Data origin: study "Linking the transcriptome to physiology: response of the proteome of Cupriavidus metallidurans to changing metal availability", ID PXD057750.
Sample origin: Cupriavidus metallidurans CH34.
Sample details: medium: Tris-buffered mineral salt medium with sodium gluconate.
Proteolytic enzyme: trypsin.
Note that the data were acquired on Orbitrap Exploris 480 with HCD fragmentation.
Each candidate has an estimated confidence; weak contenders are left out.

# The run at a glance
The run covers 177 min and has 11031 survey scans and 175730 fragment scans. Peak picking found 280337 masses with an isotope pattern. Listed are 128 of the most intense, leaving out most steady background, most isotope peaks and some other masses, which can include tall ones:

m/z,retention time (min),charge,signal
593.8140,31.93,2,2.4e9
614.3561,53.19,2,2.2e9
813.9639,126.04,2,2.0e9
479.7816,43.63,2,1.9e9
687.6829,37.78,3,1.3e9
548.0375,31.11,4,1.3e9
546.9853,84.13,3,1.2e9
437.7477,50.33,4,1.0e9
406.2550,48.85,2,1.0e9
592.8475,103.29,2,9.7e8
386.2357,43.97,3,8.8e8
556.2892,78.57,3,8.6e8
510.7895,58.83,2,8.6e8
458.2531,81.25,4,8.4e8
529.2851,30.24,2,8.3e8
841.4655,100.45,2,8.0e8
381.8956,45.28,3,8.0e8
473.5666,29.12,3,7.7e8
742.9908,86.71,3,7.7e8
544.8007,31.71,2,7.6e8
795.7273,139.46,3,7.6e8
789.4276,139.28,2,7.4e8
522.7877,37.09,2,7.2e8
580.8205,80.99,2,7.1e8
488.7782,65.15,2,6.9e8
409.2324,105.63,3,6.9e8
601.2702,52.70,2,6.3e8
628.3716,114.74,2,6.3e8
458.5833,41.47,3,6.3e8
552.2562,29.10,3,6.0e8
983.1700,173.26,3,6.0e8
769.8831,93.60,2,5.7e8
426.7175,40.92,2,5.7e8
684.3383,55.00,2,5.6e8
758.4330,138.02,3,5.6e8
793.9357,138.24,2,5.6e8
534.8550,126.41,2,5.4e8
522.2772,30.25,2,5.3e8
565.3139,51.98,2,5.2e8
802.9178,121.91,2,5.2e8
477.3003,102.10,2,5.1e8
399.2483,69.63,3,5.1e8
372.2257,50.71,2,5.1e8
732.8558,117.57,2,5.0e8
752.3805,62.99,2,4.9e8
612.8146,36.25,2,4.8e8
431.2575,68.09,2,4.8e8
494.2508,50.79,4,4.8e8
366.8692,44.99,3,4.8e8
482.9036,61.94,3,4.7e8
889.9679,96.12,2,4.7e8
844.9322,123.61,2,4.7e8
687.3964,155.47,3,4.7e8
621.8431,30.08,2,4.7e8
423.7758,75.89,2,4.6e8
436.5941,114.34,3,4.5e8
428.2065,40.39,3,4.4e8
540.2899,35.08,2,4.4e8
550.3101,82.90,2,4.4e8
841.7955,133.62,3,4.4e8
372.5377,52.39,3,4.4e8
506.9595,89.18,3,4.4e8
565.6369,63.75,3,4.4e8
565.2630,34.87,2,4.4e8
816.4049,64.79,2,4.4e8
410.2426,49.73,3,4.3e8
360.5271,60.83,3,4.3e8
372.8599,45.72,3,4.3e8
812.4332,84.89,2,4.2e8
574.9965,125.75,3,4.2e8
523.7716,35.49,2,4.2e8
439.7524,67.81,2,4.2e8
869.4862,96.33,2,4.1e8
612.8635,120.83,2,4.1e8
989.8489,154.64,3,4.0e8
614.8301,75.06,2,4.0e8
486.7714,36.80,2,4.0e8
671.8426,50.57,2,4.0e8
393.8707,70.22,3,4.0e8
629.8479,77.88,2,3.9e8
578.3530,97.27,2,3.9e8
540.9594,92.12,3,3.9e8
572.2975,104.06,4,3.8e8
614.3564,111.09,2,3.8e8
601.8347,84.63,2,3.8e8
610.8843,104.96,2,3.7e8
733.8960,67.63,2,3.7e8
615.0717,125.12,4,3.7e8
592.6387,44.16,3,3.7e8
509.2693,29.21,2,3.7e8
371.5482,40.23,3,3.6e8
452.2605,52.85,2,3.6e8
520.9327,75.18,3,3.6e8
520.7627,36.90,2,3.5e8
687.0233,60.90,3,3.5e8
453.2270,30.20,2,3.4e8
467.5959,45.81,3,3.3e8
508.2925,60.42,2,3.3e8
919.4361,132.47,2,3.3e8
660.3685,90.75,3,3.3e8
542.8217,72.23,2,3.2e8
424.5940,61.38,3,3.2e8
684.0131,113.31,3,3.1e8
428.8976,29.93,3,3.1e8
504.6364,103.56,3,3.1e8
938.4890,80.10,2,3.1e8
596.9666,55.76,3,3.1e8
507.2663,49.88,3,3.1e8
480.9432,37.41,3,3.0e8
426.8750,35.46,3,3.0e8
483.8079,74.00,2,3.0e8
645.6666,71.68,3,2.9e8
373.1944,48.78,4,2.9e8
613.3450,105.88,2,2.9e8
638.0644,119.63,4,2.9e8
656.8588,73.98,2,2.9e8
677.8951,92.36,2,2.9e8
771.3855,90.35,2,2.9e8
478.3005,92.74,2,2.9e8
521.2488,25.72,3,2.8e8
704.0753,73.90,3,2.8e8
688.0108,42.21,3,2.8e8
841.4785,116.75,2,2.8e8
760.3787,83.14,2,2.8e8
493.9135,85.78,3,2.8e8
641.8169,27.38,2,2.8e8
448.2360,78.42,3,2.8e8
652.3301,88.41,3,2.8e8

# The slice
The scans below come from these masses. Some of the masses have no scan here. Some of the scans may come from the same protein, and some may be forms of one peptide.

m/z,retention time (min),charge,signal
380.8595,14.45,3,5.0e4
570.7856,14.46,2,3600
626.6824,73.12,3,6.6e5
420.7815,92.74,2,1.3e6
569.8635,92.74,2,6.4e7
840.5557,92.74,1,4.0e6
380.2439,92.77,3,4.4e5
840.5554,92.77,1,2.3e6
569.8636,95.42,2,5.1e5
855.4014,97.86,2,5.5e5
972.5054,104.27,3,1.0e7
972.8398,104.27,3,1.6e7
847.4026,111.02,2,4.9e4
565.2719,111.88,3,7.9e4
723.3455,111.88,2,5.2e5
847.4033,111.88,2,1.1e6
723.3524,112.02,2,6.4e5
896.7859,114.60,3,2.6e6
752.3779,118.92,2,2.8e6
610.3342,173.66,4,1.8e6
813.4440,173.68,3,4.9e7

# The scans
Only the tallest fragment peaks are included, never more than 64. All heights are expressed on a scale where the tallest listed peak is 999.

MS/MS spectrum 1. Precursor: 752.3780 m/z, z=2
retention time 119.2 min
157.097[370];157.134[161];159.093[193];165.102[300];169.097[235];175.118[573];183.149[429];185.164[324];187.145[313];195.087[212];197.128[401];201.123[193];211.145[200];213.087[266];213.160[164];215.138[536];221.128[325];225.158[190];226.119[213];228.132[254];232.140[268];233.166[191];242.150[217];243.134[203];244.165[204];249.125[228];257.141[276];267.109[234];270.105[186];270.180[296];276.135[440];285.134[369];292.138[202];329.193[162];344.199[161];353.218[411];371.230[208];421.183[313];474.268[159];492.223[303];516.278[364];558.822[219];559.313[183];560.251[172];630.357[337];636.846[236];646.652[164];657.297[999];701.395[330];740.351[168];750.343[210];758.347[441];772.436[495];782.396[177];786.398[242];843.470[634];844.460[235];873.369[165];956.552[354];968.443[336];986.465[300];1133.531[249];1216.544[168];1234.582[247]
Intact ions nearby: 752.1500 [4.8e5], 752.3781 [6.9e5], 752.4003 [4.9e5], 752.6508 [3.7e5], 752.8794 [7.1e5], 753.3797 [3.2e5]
Fragment ions: b2 = 157.097, b3 = 270.180, internal PGH = 292.138, b4-18 = 353.218, b4 = 371.230, internal PGHE = 421.183, internal PGHEA = 492.223, y5 = 560.251, y6 = 657.297, y7-18 = 740.351, y7 = 758.347, y8 = 873.369, y9-18 = 968.443, y9 = 986.465, y10 = 1133.531, y11-18 = 1216.544, y11 = 1234.582
Call: GVITFLDTPGHEAF
ID confidence: 99%

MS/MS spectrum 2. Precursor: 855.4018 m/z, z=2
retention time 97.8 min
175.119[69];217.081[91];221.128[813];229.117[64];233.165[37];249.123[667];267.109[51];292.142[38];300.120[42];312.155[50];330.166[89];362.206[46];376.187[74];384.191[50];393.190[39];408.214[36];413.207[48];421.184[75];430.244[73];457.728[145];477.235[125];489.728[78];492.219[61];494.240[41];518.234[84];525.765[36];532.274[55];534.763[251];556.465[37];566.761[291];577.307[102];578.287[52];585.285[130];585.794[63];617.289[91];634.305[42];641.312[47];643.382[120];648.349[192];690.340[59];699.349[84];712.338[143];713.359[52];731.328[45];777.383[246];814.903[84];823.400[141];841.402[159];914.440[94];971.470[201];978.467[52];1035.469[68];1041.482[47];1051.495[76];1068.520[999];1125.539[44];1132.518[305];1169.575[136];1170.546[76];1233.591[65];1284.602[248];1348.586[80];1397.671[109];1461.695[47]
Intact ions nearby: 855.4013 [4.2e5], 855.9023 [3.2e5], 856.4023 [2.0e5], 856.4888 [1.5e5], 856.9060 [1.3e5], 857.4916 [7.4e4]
Fragment ions: y1 = 175.119, internal DT = 217.081, a2 = 221.128, internal LD = 229.117, b2 = 249.123, internal HE = 267.109, internal PGH = 292.142, internal LDT-18 = 312.155, internal LDT = 330.166, b3 = 362.206, internal FLD = 376.187, y3 = 393.190, internal PGHE = 421.184, y4-64 = 430.244, y8-64(2+) = 457.728, b4 = 477.235, y8(2+) = 489.728, internal PGHEA = 492.219, y4 = 494.240, y9(2+) = 518.234, y10-64(2+) = 534.763, y10(2+) = 566.761, y5-64 = 577.307, b5 = 578.287, y11(2+) = 617.289, y5 = 641.312, y6-64 = 648.349, y6 = 712.338, prec-64(2+) = 823.400, y7 = 841.402, y9-64 = 971.470, y9 = 1035.469, b10-18 = 1051.495, y10-64 = 1068.520, y10 = 1132.518, y11-64 = 1169.575, y11 = 1233.591, y12-64 = 1284.602, y12 = 1348.586, y13 = 1461.695
Call: TFLDTPGHEAFTAM[Oxidation]R
ID confidence: 99%

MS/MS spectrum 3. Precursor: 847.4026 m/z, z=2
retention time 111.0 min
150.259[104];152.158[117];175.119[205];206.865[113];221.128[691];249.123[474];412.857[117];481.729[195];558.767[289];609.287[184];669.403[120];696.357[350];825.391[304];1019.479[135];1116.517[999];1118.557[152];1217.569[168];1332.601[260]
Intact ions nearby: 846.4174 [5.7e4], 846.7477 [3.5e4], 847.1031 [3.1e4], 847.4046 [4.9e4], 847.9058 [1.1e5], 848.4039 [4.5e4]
Relative to scan 2, the neutral mass is about 16.00 Da lighter. The peaks in common include that scan's b2 and y1. Moved by the same mass, divided by the ion's charge: scan 2's y7 to 825.391, y8(2+) to 481.729, y9 to 1019.479, y10 to 1116.517, y10(2+) to 558.767.
Fragment ions: y1 = 175.119, a2 = 221.128, b2 = 249.123, y8(2+) = 481.729, y10(2+) = 558.767, y11(2+) = 609.287, y6 = 696.357, y7 = 825.391, y9 = 1019.479, y10 = 1116.517, y11 = 1217.569, y12 = 1332.601
Call: TFLDTPGHEAFTAMR
ID confidence: 99%

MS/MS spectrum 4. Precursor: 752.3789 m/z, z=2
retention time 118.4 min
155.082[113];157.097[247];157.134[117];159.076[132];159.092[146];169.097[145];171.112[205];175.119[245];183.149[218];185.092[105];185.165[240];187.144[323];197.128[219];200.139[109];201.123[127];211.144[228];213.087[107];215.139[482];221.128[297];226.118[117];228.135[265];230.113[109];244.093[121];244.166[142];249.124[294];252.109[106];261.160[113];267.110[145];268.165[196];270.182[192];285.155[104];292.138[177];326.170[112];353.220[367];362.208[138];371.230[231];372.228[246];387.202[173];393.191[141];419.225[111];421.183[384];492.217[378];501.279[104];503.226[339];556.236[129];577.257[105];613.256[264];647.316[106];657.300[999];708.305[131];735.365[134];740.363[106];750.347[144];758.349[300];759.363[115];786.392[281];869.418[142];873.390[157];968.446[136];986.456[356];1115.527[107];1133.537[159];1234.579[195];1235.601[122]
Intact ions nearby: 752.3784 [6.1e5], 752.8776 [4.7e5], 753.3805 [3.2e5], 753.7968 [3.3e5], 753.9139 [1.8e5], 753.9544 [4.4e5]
Same precursor as scan 1. The peaks in common include scan 1's b2, b3, b4, y6, y7, y9, y10 and y11.
Fragment ions: b2 = 157.097, b3 = 270.182, b4-18 = 353.220, internal ITF = 362.208, b4 = 371.230, internal TPGH = 393.191, internal PGHE = 421.183, internal PGHEA = 492.217, y4 = 503.226, y6 = 657.300, y7 = 758.349, y9-18 = 968.446, y9 = 986.456, y10-18 = 1115.527, y10 = 1133.537, y11 = 1234.579
Call: GVITFLDTPGHEAF
ID confidence: 99%

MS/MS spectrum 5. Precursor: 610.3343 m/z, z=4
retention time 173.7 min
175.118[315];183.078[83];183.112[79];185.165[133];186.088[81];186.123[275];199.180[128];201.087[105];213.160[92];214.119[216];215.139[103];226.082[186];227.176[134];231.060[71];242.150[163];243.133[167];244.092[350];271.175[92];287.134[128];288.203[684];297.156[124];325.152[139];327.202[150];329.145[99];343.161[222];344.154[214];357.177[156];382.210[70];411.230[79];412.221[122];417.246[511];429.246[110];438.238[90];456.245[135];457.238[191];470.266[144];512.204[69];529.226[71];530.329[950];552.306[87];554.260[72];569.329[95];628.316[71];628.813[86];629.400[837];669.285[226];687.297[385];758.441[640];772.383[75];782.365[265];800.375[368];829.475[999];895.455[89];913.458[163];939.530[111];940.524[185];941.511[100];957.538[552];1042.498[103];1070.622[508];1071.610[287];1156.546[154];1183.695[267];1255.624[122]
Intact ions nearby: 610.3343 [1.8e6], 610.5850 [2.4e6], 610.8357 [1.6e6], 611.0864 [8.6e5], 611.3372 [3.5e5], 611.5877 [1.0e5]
Fragment ions: y1 = 175.118, internal AE-18 = 183.078, internal VL-28 = 185.165, internal GQ = 186.088, internal NV-28 = 186.123, internal LL-28 = 199.180, internal AE = 201.087, internal VL = 213.160, internal NV = 214.119, internal LE-28 = 215.139, internal EN-18 = 226.082, internal LL = 227.176, internal DD = 231.060, internal LQ = 242.150, internal LE = 243.133, internal EN = 244.092, y2-17 = 271.175, b3 = 287.134, y2 = 288.203, internal ENV-18 = 325.152, internal NVL = 327.202, internal QAE = 329.145, internal ENV = 343.161, b4 = 344.154, internal LEN = 357.177, y3 = 417.246, a5 = 429.246, internal LENV = 456.245, b5 = 457.238, y8-18(2+) = 470.266, y4 = 530.329, b6-18 = 554.260, y5 = 629.400, b7-18 = 669.285, b7 = 687.297, y6 = 758.441, a8 = 772.383, b8-18 = 782.365, b8 = 800.375, y7 = 829.475, b9-18 = 895.455, b9 = 913.458, y8-18 = 939.530, y8-17 = 940.524, y8 = 957.538, b10 = 1042.498, y9 = 1070.622, b11 = 1156.546, y10 = 1183.695, b12 = 1255.624
Call: TGQGIDDLLENVLLQAEVLELR
ID confidence: 99%

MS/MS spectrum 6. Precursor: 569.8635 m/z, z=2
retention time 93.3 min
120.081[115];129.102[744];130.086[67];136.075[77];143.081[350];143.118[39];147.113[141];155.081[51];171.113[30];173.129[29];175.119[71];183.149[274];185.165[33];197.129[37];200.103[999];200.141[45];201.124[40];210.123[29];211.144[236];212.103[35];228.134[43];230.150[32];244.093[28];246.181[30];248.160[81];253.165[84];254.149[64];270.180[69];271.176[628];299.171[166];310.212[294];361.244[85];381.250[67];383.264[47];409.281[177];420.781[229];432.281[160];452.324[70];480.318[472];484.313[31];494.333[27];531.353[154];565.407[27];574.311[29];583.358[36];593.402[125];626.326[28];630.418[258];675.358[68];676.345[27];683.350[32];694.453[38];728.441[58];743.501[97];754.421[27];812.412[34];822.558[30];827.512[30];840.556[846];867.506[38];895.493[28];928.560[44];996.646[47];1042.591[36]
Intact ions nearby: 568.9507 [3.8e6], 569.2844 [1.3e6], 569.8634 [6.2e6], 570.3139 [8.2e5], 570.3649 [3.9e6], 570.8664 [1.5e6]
Fragment ions: y1-18 = 129.102, y1-17 = 130.086, b2 = 143.081, internal VA-28 = 143.118, y1 = 147.113, internal VA = 171.113, internal PI-28 = 183.149, internal VP = 197.129, b3 = 200.103, internal PI = 211.144, internal AGV = 228.134, y2-18 = 230.150, y2 = 248.160, internal GVP = 254.149, internal VVA = 270.180, a4 = 271.176, b4 = 299.171, internal VPI = 310.212, y3 = 361.244, internal IVVA = 383.264, internal VPIV = 409.281, y8(2+) = 420.781, y4 = 432.281, internal PIVVA = 480.318, y5 = 531.353, internal PIVVAI = 593.402, y6 = 630.418, y7 = 743.501, y8 = 840.556, y10 = 996.646
Call: AAGVPIVVAITK
ID confidence: 99%

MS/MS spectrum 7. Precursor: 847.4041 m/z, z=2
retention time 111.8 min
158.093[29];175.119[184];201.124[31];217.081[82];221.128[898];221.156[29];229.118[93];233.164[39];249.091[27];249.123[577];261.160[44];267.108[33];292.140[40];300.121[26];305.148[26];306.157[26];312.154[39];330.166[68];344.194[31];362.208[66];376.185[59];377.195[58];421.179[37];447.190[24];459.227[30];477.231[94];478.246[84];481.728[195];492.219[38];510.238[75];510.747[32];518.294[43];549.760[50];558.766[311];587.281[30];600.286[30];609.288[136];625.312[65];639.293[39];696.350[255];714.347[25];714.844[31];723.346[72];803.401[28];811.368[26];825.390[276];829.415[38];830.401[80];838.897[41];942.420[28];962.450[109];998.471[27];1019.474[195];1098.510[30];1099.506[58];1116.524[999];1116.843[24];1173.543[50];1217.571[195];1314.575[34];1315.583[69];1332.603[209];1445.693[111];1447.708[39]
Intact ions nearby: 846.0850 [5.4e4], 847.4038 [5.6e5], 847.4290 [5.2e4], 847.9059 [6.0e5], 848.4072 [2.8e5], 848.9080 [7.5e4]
Same precursor as scan 3. Recurring here: scan 3's y7, y8(2+), y9, y10, y10(2+), y11, y11(2+) and y12.
Fragment ions: y1-17 = 158.093, y1 = 175.119, internal LD-28 = 201.124, internal DT = 217.081, a2 = 221.128, internal LD = 229.118, internal FL-28 = 233.164, b2 = 249.123, internal FL = 261.160, internal HE = 267.108, internal PGH = 292.140, y2 = 306.157, internal LDT-18 = 312.154, internal LDT = 330.166, b3-18 = 344.194, b3 = 362.208, internal FLD = 376.185, y3 = 377.195, internal PGHE = 421.179, b4-18 = 459.227, b4 = 477.231, y4 = 478.246, y8(2+) = 481.728, internal PGHEA = 492.219, y9(2+) = 510.238, y10-18(2+) = 549.760, y10(2+) = 558.766, y11-18(2+) = 600.286, y11(2+) = 609.288, y5 = 625.312, y6 = 696.350, b7-18 = 714.347, y13(2+) = 723.346, y7 = 825.390, prec-17(2+) = 838.897, y8 = 962.450, y9 = 1019.474, y10-18 = 1098.510, y10-17 = 1099.506, y10 = 1116.524, y11 = 1217.571, y12-18 = 1314.575, y12-17 = 1315.583, y12 = 1332.603, y13 = 1445.693
Call: TFLDTPGHEAFTAMR
ID confidence: 99%

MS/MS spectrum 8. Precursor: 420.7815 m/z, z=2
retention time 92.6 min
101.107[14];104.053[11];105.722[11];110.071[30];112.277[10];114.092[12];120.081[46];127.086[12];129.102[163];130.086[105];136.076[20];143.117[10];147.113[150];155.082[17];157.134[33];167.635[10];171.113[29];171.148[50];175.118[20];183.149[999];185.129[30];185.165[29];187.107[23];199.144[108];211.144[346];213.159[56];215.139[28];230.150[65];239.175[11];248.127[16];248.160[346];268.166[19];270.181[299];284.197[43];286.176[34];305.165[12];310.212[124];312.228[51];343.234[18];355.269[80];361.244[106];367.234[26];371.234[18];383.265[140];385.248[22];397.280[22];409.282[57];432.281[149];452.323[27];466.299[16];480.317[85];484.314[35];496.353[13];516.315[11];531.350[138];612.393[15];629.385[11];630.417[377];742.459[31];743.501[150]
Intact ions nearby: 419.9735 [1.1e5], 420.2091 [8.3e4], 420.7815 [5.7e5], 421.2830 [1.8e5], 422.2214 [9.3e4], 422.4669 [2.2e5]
Against scan 6, the neutral mass is about 298.16 Da lighter. The two peak together, so the shorter may have broken off the longer in the ion source. The peaks in common include that scan's y1, y2, y3, y4, y5, y6 and y7.
Fragment ions: immonium K = 101.107, y1-18 = 129.102, y1-17 = 130.086, internal VA-28 = 143.117, y1 = 147.113, internal AI-28 = 157.134, internal VA = 171.113, internal VV-28 = 171.148, a2 = 183.149, internal AI = 185.129, internal IV-28 = 185.165, internal VV = 199.144, b2 = 211.144, internal IV = 213.159, internal IT = 215.139, y2-18 = 230.150, y2 = 248.160, internal AIT-18 = 268.166, internal VVA = 270.181, internal VAI = 284.197, internal AIT = 286.176, b3 = 310.212, internal IVV = 312.228, y3-18 = 343.234, y3 = 361.244, internal IVVA = 383.265, b4 = 409.282, y4 = 432.281, a5 = 452.323, b5 = 480.317, y5 = 531.350, y6 = 630.417, y7 = 743.501
Call: PIVVAITK
ID confidence: 99%

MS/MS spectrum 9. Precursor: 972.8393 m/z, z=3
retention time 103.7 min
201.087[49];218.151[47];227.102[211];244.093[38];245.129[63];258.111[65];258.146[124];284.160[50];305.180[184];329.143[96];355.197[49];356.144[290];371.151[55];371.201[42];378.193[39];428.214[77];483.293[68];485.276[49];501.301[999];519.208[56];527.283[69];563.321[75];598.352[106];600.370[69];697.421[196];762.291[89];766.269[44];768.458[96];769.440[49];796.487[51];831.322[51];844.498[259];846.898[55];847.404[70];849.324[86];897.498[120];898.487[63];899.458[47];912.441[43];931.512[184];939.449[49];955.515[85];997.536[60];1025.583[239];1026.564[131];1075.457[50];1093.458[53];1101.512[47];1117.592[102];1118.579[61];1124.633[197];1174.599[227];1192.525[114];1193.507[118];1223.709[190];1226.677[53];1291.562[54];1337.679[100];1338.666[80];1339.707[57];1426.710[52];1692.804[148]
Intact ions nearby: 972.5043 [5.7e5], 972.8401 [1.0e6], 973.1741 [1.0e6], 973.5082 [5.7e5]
Fragment ions: internal AE = 201.087, y2 = 218.151, internal PE = 227.102, internal GGE = 244.093, internal PF = 245.129, internal VSA = 258.146, internal PVS = 284.160, y3 = 305.180, internal AEQ = 329.143, internal PVSA = 355.197, internal PEE = 356.144, internal VAEQ = 428.214, y5-18 = 483.293, b4 = 485.276, y5 = 501.301, internal PEEY = 519.208, b5 = 598.352, y6 = 600.370, b6 = 697.421, b7 = 768.458, y8 = 844.498, y16(2+) = 846.898, y16(2+) isotope = 847.404, b8 = 897.498, y9 = 931.512, y21-17(2+) = 1101.512, y11 = 1117.592, b10 = 1124.633, y12 = 1174.599, b11 = 1223.709, y13 = 1337.679, y16 = 1692.804
Call: VKQELVAEQVVPEEYGGESPFVPVSAK picked at isotope +1
ID confidence: 99%

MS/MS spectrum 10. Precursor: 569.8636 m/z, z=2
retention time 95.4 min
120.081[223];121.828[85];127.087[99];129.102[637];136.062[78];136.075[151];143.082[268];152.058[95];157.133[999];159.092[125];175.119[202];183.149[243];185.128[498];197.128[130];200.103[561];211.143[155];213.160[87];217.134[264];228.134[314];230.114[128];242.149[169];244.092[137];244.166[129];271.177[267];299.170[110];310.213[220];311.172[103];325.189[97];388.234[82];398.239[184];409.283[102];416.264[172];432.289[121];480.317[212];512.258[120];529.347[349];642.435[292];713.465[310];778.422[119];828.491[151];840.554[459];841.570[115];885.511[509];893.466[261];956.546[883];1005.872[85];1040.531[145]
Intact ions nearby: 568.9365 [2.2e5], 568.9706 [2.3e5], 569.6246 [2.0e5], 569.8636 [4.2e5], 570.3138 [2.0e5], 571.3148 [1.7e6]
The same precursor as scan 6, but 2 min later. Recurring here: that scan's b2, b3, b4 and y8.
Fragment ions: y1-18 = 129.102, b2 = 143.082, b3 = 200.103, a4 = 271.177, b4 = 299.170, y8 = 840.554
Call: AAGVPIVVAITK
ID confidence: 90%
Probably mixed in: ALAGDALLAAVR [z=2] - y1 = 175.119, b2 = 185.128, y4 = 416.264, y5 = 529.347, y7 = 713.465, y8 = 828.491, y9 = 885.511, y10 = 956.546

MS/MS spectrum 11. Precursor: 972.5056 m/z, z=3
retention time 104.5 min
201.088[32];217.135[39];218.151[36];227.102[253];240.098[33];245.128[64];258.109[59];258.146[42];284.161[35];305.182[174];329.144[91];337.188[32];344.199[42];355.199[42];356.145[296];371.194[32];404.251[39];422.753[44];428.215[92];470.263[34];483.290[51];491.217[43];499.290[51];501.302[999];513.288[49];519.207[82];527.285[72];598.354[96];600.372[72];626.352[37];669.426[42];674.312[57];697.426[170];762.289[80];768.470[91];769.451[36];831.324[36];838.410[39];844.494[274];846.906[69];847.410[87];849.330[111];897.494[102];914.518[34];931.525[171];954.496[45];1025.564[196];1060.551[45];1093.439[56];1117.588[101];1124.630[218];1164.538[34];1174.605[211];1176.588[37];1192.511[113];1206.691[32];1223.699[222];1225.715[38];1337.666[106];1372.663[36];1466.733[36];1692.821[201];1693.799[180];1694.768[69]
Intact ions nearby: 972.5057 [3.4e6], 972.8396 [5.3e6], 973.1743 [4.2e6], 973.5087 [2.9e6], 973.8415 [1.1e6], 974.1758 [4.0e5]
Fragment ions: internal AE = 201.088, internal PF-28 = 217.135, y2 = 218.151, internal PE = 227.102, internal QE-18 = 240.098, internal PF = 245.128, internal QE = 258.109, internal VSA = 258.146, internal PVS = 284.161, y3 = 305.182, internal AEQ = 329.144, internal PFV = 344.199, internal PVSA = 355.199, internal PEE = 356.145, internal QEL = 371.194, y4 = 404.251, y8(2+) = 422.753, internal VAEQ = 428.215, internal QELV = 470.263, y5-18 = 483.290, internal KQEL = 499.290, y5 = 501.302, b9(2+) = 513.288, internal PEEY = 519.207, b5 = 598.354, y6 = 600.372, a6 = 669.426, b6 = 697.426, b7 = 768.470, y16-17(2+) = 838.410, y8 = 844.494, y16(2+) = 846.906, y16(2+) isotope = 847.410, b8 = 897.494, y9 = 931.525, b9 = 1025.564, y10 = 1060.551, y11 = 1117.588, b10 = 1124.630, y12 = 1174.605, b11-17 = 1206.691, b11 = 1223.699, y13 = 1337.666, y14 = 1466.733, y16 = 1692.821
Call: VKQELVAEQVVPEEYGGESPFVPVSAK
ID confidence: 99%

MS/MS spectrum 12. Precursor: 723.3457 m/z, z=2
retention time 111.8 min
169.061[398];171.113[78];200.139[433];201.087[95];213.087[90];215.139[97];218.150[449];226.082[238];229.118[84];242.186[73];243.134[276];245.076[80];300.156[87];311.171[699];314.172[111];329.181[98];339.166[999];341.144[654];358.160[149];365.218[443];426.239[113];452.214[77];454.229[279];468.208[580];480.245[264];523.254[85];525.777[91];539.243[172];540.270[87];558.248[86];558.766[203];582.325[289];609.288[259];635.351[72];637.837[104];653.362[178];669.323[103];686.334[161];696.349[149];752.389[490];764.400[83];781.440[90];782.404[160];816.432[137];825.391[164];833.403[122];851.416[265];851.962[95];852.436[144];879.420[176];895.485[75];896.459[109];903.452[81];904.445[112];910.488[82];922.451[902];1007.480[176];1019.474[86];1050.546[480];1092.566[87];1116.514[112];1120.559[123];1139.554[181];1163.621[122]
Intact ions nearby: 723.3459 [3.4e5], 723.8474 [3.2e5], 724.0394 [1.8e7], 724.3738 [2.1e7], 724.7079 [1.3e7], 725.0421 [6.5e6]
Against scan 3, the neutral mass is about 248.11 Da lighter. The peaks in common include that scan's y6, y7, y9, y10, y10(2+) and y11(2+).
Fragment ions: b2 = 229.118, y10(2+) = 558.766, y11(2+) = 609.288, y6 = 696.349, y7 = 825.391, y9 = 1019.474, y10 = 1116.514
Call: LDTPGHEAFTAMR
ID confidence: 75%

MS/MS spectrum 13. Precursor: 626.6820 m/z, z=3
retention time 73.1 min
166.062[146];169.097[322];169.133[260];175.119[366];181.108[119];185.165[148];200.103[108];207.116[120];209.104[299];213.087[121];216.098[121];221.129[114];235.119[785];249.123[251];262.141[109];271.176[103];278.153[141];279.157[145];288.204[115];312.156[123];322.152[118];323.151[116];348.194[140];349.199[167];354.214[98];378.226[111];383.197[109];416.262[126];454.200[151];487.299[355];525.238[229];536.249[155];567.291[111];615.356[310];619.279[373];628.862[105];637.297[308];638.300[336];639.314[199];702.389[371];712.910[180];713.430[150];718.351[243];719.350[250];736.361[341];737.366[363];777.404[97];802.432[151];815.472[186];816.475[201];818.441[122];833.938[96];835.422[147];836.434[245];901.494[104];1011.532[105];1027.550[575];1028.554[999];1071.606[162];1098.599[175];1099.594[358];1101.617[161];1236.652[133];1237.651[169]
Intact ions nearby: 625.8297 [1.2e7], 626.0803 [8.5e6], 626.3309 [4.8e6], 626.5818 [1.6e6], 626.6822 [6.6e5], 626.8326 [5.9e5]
Fragment ions: b2 = 169.097, y2 = 262.141, b4 = 383.197, y11(2+) = 628.862, y13(2+) = 712.910, y7 = 802.432, y8 = 901.494, y10 = 1071.606
Call: APVDAPAK[Carbamidomethyl]GLVVEAQLDK
ID confidence: 40%

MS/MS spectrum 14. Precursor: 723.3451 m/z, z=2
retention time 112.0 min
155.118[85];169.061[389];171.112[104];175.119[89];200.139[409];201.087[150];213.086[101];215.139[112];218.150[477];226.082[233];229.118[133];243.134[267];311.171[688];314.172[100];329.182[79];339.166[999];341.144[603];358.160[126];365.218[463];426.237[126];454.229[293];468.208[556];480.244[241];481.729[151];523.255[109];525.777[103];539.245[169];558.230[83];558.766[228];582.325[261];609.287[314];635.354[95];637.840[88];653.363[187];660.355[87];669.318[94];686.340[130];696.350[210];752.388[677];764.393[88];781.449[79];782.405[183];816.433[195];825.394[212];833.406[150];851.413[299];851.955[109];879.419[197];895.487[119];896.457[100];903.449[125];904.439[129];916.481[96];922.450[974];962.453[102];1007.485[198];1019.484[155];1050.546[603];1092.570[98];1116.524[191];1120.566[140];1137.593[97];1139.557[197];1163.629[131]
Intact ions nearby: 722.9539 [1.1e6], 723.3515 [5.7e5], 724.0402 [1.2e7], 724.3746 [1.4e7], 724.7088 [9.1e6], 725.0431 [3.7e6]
Relative to scan 3, the neutral mass is about 248.12 Da lighter. Recurring here: scan 3's y1, y6, y7, y8(2+), y10, y10(2+) and y11(2+).
Fragment ions: y1 = 175.119, b2 = 229.118, y8(2+) = 481.729, y10(2+) = 558.766, y11(2+) = 609.287, y6 = 696.350, y7 = 825.394, y8 = 962.453, y10 = 1116.524
Call: LDTPGHEAFTAMR
ID confidence: 90%

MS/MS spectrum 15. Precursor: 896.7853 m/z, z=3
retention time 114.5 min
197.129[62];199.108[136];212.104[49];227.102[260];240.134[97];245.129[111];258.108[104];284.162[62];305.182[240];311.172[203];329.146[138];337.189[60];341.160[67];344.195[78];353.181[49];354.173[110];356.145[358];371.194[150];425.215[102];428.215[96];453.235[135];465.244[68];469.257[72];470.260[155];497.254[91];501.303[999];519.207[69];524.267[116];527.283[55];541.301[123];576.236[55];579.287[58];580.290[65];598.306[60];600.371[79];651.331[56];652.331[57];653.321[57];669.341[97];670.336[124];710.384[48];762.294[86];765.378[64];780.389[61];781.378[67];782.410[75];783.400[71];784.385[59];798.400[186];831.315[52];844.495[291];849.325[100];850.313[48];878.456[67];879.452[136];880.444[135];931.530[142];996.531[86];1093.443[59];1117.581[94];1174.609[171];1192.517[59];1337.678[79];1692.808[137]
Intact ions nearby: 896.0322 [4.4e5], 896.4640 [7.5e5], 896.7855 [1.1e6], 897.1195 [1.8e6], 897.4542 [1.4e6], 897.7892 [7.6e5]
Relative to scan 11, the neutral mass is about 227.16 Da lighter. Shared peaks include that scan's y5, y6, y8, y9, y11, y12, y13 and y16. Shifted by that mass: scan 11's b5 to 371.194 (b3 here), b6 to 470.260 (b4 here), b7 to 541.301 (b5 here), b8 to 670.336 (b6 here), b9 to 798.400 (b7 here).
Fragment ions: internal VP = 197.129, internal PE-28 = 199.108, internal PE = 227.102, internal PF = 245.129, b2 = 258.108, internal PVS = 284.162, y3 = 305.182, internal AEQ = 329.146, internal PFV = 344.195, b3-18 = 353.181, b3-17 = 354.173, internal PEE = 356.145, b3 = 371.194, internal VAEQ = 428.215, b4-17 = 453.235, b4 = 470.260, y5 = 501.303, internal PEEY = 519.207, b5-17 = 524.267, b5 = 541.301, y12-17(2+) = 579.287, y6 = 600.371, b6-18 = 652.331, b6-17 = 653.321, y13(2+) = 669.341, b6 = 670.336, b7-18 = 780.389, b7-17 = 781.378, b7 = 798.400, y8 = 844.495, b8-18 = 879.452, b8-17 = 880.444, y9 = 931.530, b9 = 996.531, y11 = 1117.581, y12 = 1174.609, y13 = 1337.678, y16 = 1692.808
Call: QELVAEQVVPEEYGGESPFVPVSAK
ID confidence: 99%

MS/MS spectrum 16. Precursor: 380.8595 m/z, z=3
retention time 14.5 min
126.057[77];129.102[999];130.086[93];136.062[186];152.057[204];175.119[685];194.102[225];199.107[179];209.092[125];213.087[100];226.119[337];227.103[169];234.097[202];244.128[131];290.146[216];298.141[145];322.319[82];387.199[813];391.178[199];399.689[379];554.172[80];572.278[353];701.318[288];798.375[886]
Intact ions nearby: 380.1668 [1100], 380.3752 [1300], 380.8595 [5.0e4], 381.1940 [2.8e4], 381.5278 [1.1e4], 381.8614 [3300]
Fragment ions: y1 = 175.119, y3(2+) = 194.102, internal PE-28 = 199.107, internal PE-18 = 209.092, internal PD = 213.087, internal PE = 227.103, internal DK = 244.128, y2 = 290.146, internal PEA = 298.141, y3 = 387.199, y7-17(2+) = 391.178, y7(2+) = 399.689, y5 = 572.278, y6 = 701.318, y7 = 798.375
Call: VDKPEANPDR
ID confidence: 99%

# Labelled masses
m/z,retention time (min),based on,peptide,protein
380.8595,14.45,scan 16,VDKPEANPDR,infB
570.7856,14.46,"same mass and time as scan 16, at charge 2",VDKPEANPDR,infB
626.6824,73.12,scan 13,APVDAPAK[Carbamidomethyl]GLVVEAQLDK (only a guess),"infB, if the peptide is right"
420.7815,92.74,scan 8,PIVVAITK,infB
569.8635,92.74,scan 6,AAGVPIVVAITK,infB
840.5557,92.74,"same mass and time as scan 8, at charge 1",PIVVAITK,infB
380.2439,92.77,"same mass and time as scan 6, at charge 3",AAGVPIVVAITK,infB
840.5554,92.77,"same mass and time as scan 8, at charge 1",PIVVAITK,infB
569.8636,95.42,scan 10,AAGVPIVVAITK,infB
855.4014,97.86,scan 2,TFLDTPGHEAFTAM[Oxidation]R,infB
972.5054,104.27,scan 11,VKQELVAEQVVPEEYGGESPFVPVSAK,infB
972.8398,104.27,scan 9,VKQELVAEQVVPEEYGGESPFVPVSAK picked at isotope +1,infB
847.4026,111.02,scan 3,TFLDTPGHEAFTAMR,infB
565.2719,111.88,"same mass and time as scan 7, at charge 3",TFLDTPGHEAFTAMR,infB
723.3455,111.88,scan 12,LDTPGHEAFTAMR (uncertain),"infB, if the peptide is right"
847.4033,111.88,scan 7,TFLDTPGHEAFTAMR,infB
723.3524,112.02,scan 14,LDTPGHEAFTAMR,infB
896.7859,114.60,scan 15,QELVAEQVVPEEYGGESPFVPVSAK,infB
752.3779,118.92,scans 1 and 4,GVITFLDTPGHEAF,infB
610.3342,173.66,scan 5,TGQGIDDLLENVLLQAEVLELR,infB
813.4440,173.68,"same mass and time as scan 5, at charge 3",TGQGIDDLLENVLLQAEVLELR,infB

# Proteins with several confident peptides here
- Scans 1, 2, 3, 4, 5, 6, 7, 8, 9, 10, 11, 14, 15 and 16: 9 peptides of Translation initiation factor IF-2 (infB, Q1LLR6). These scans cover residues 528-545 and 578-648 of its 979 residues. Scans 12 and 13 may belong here too.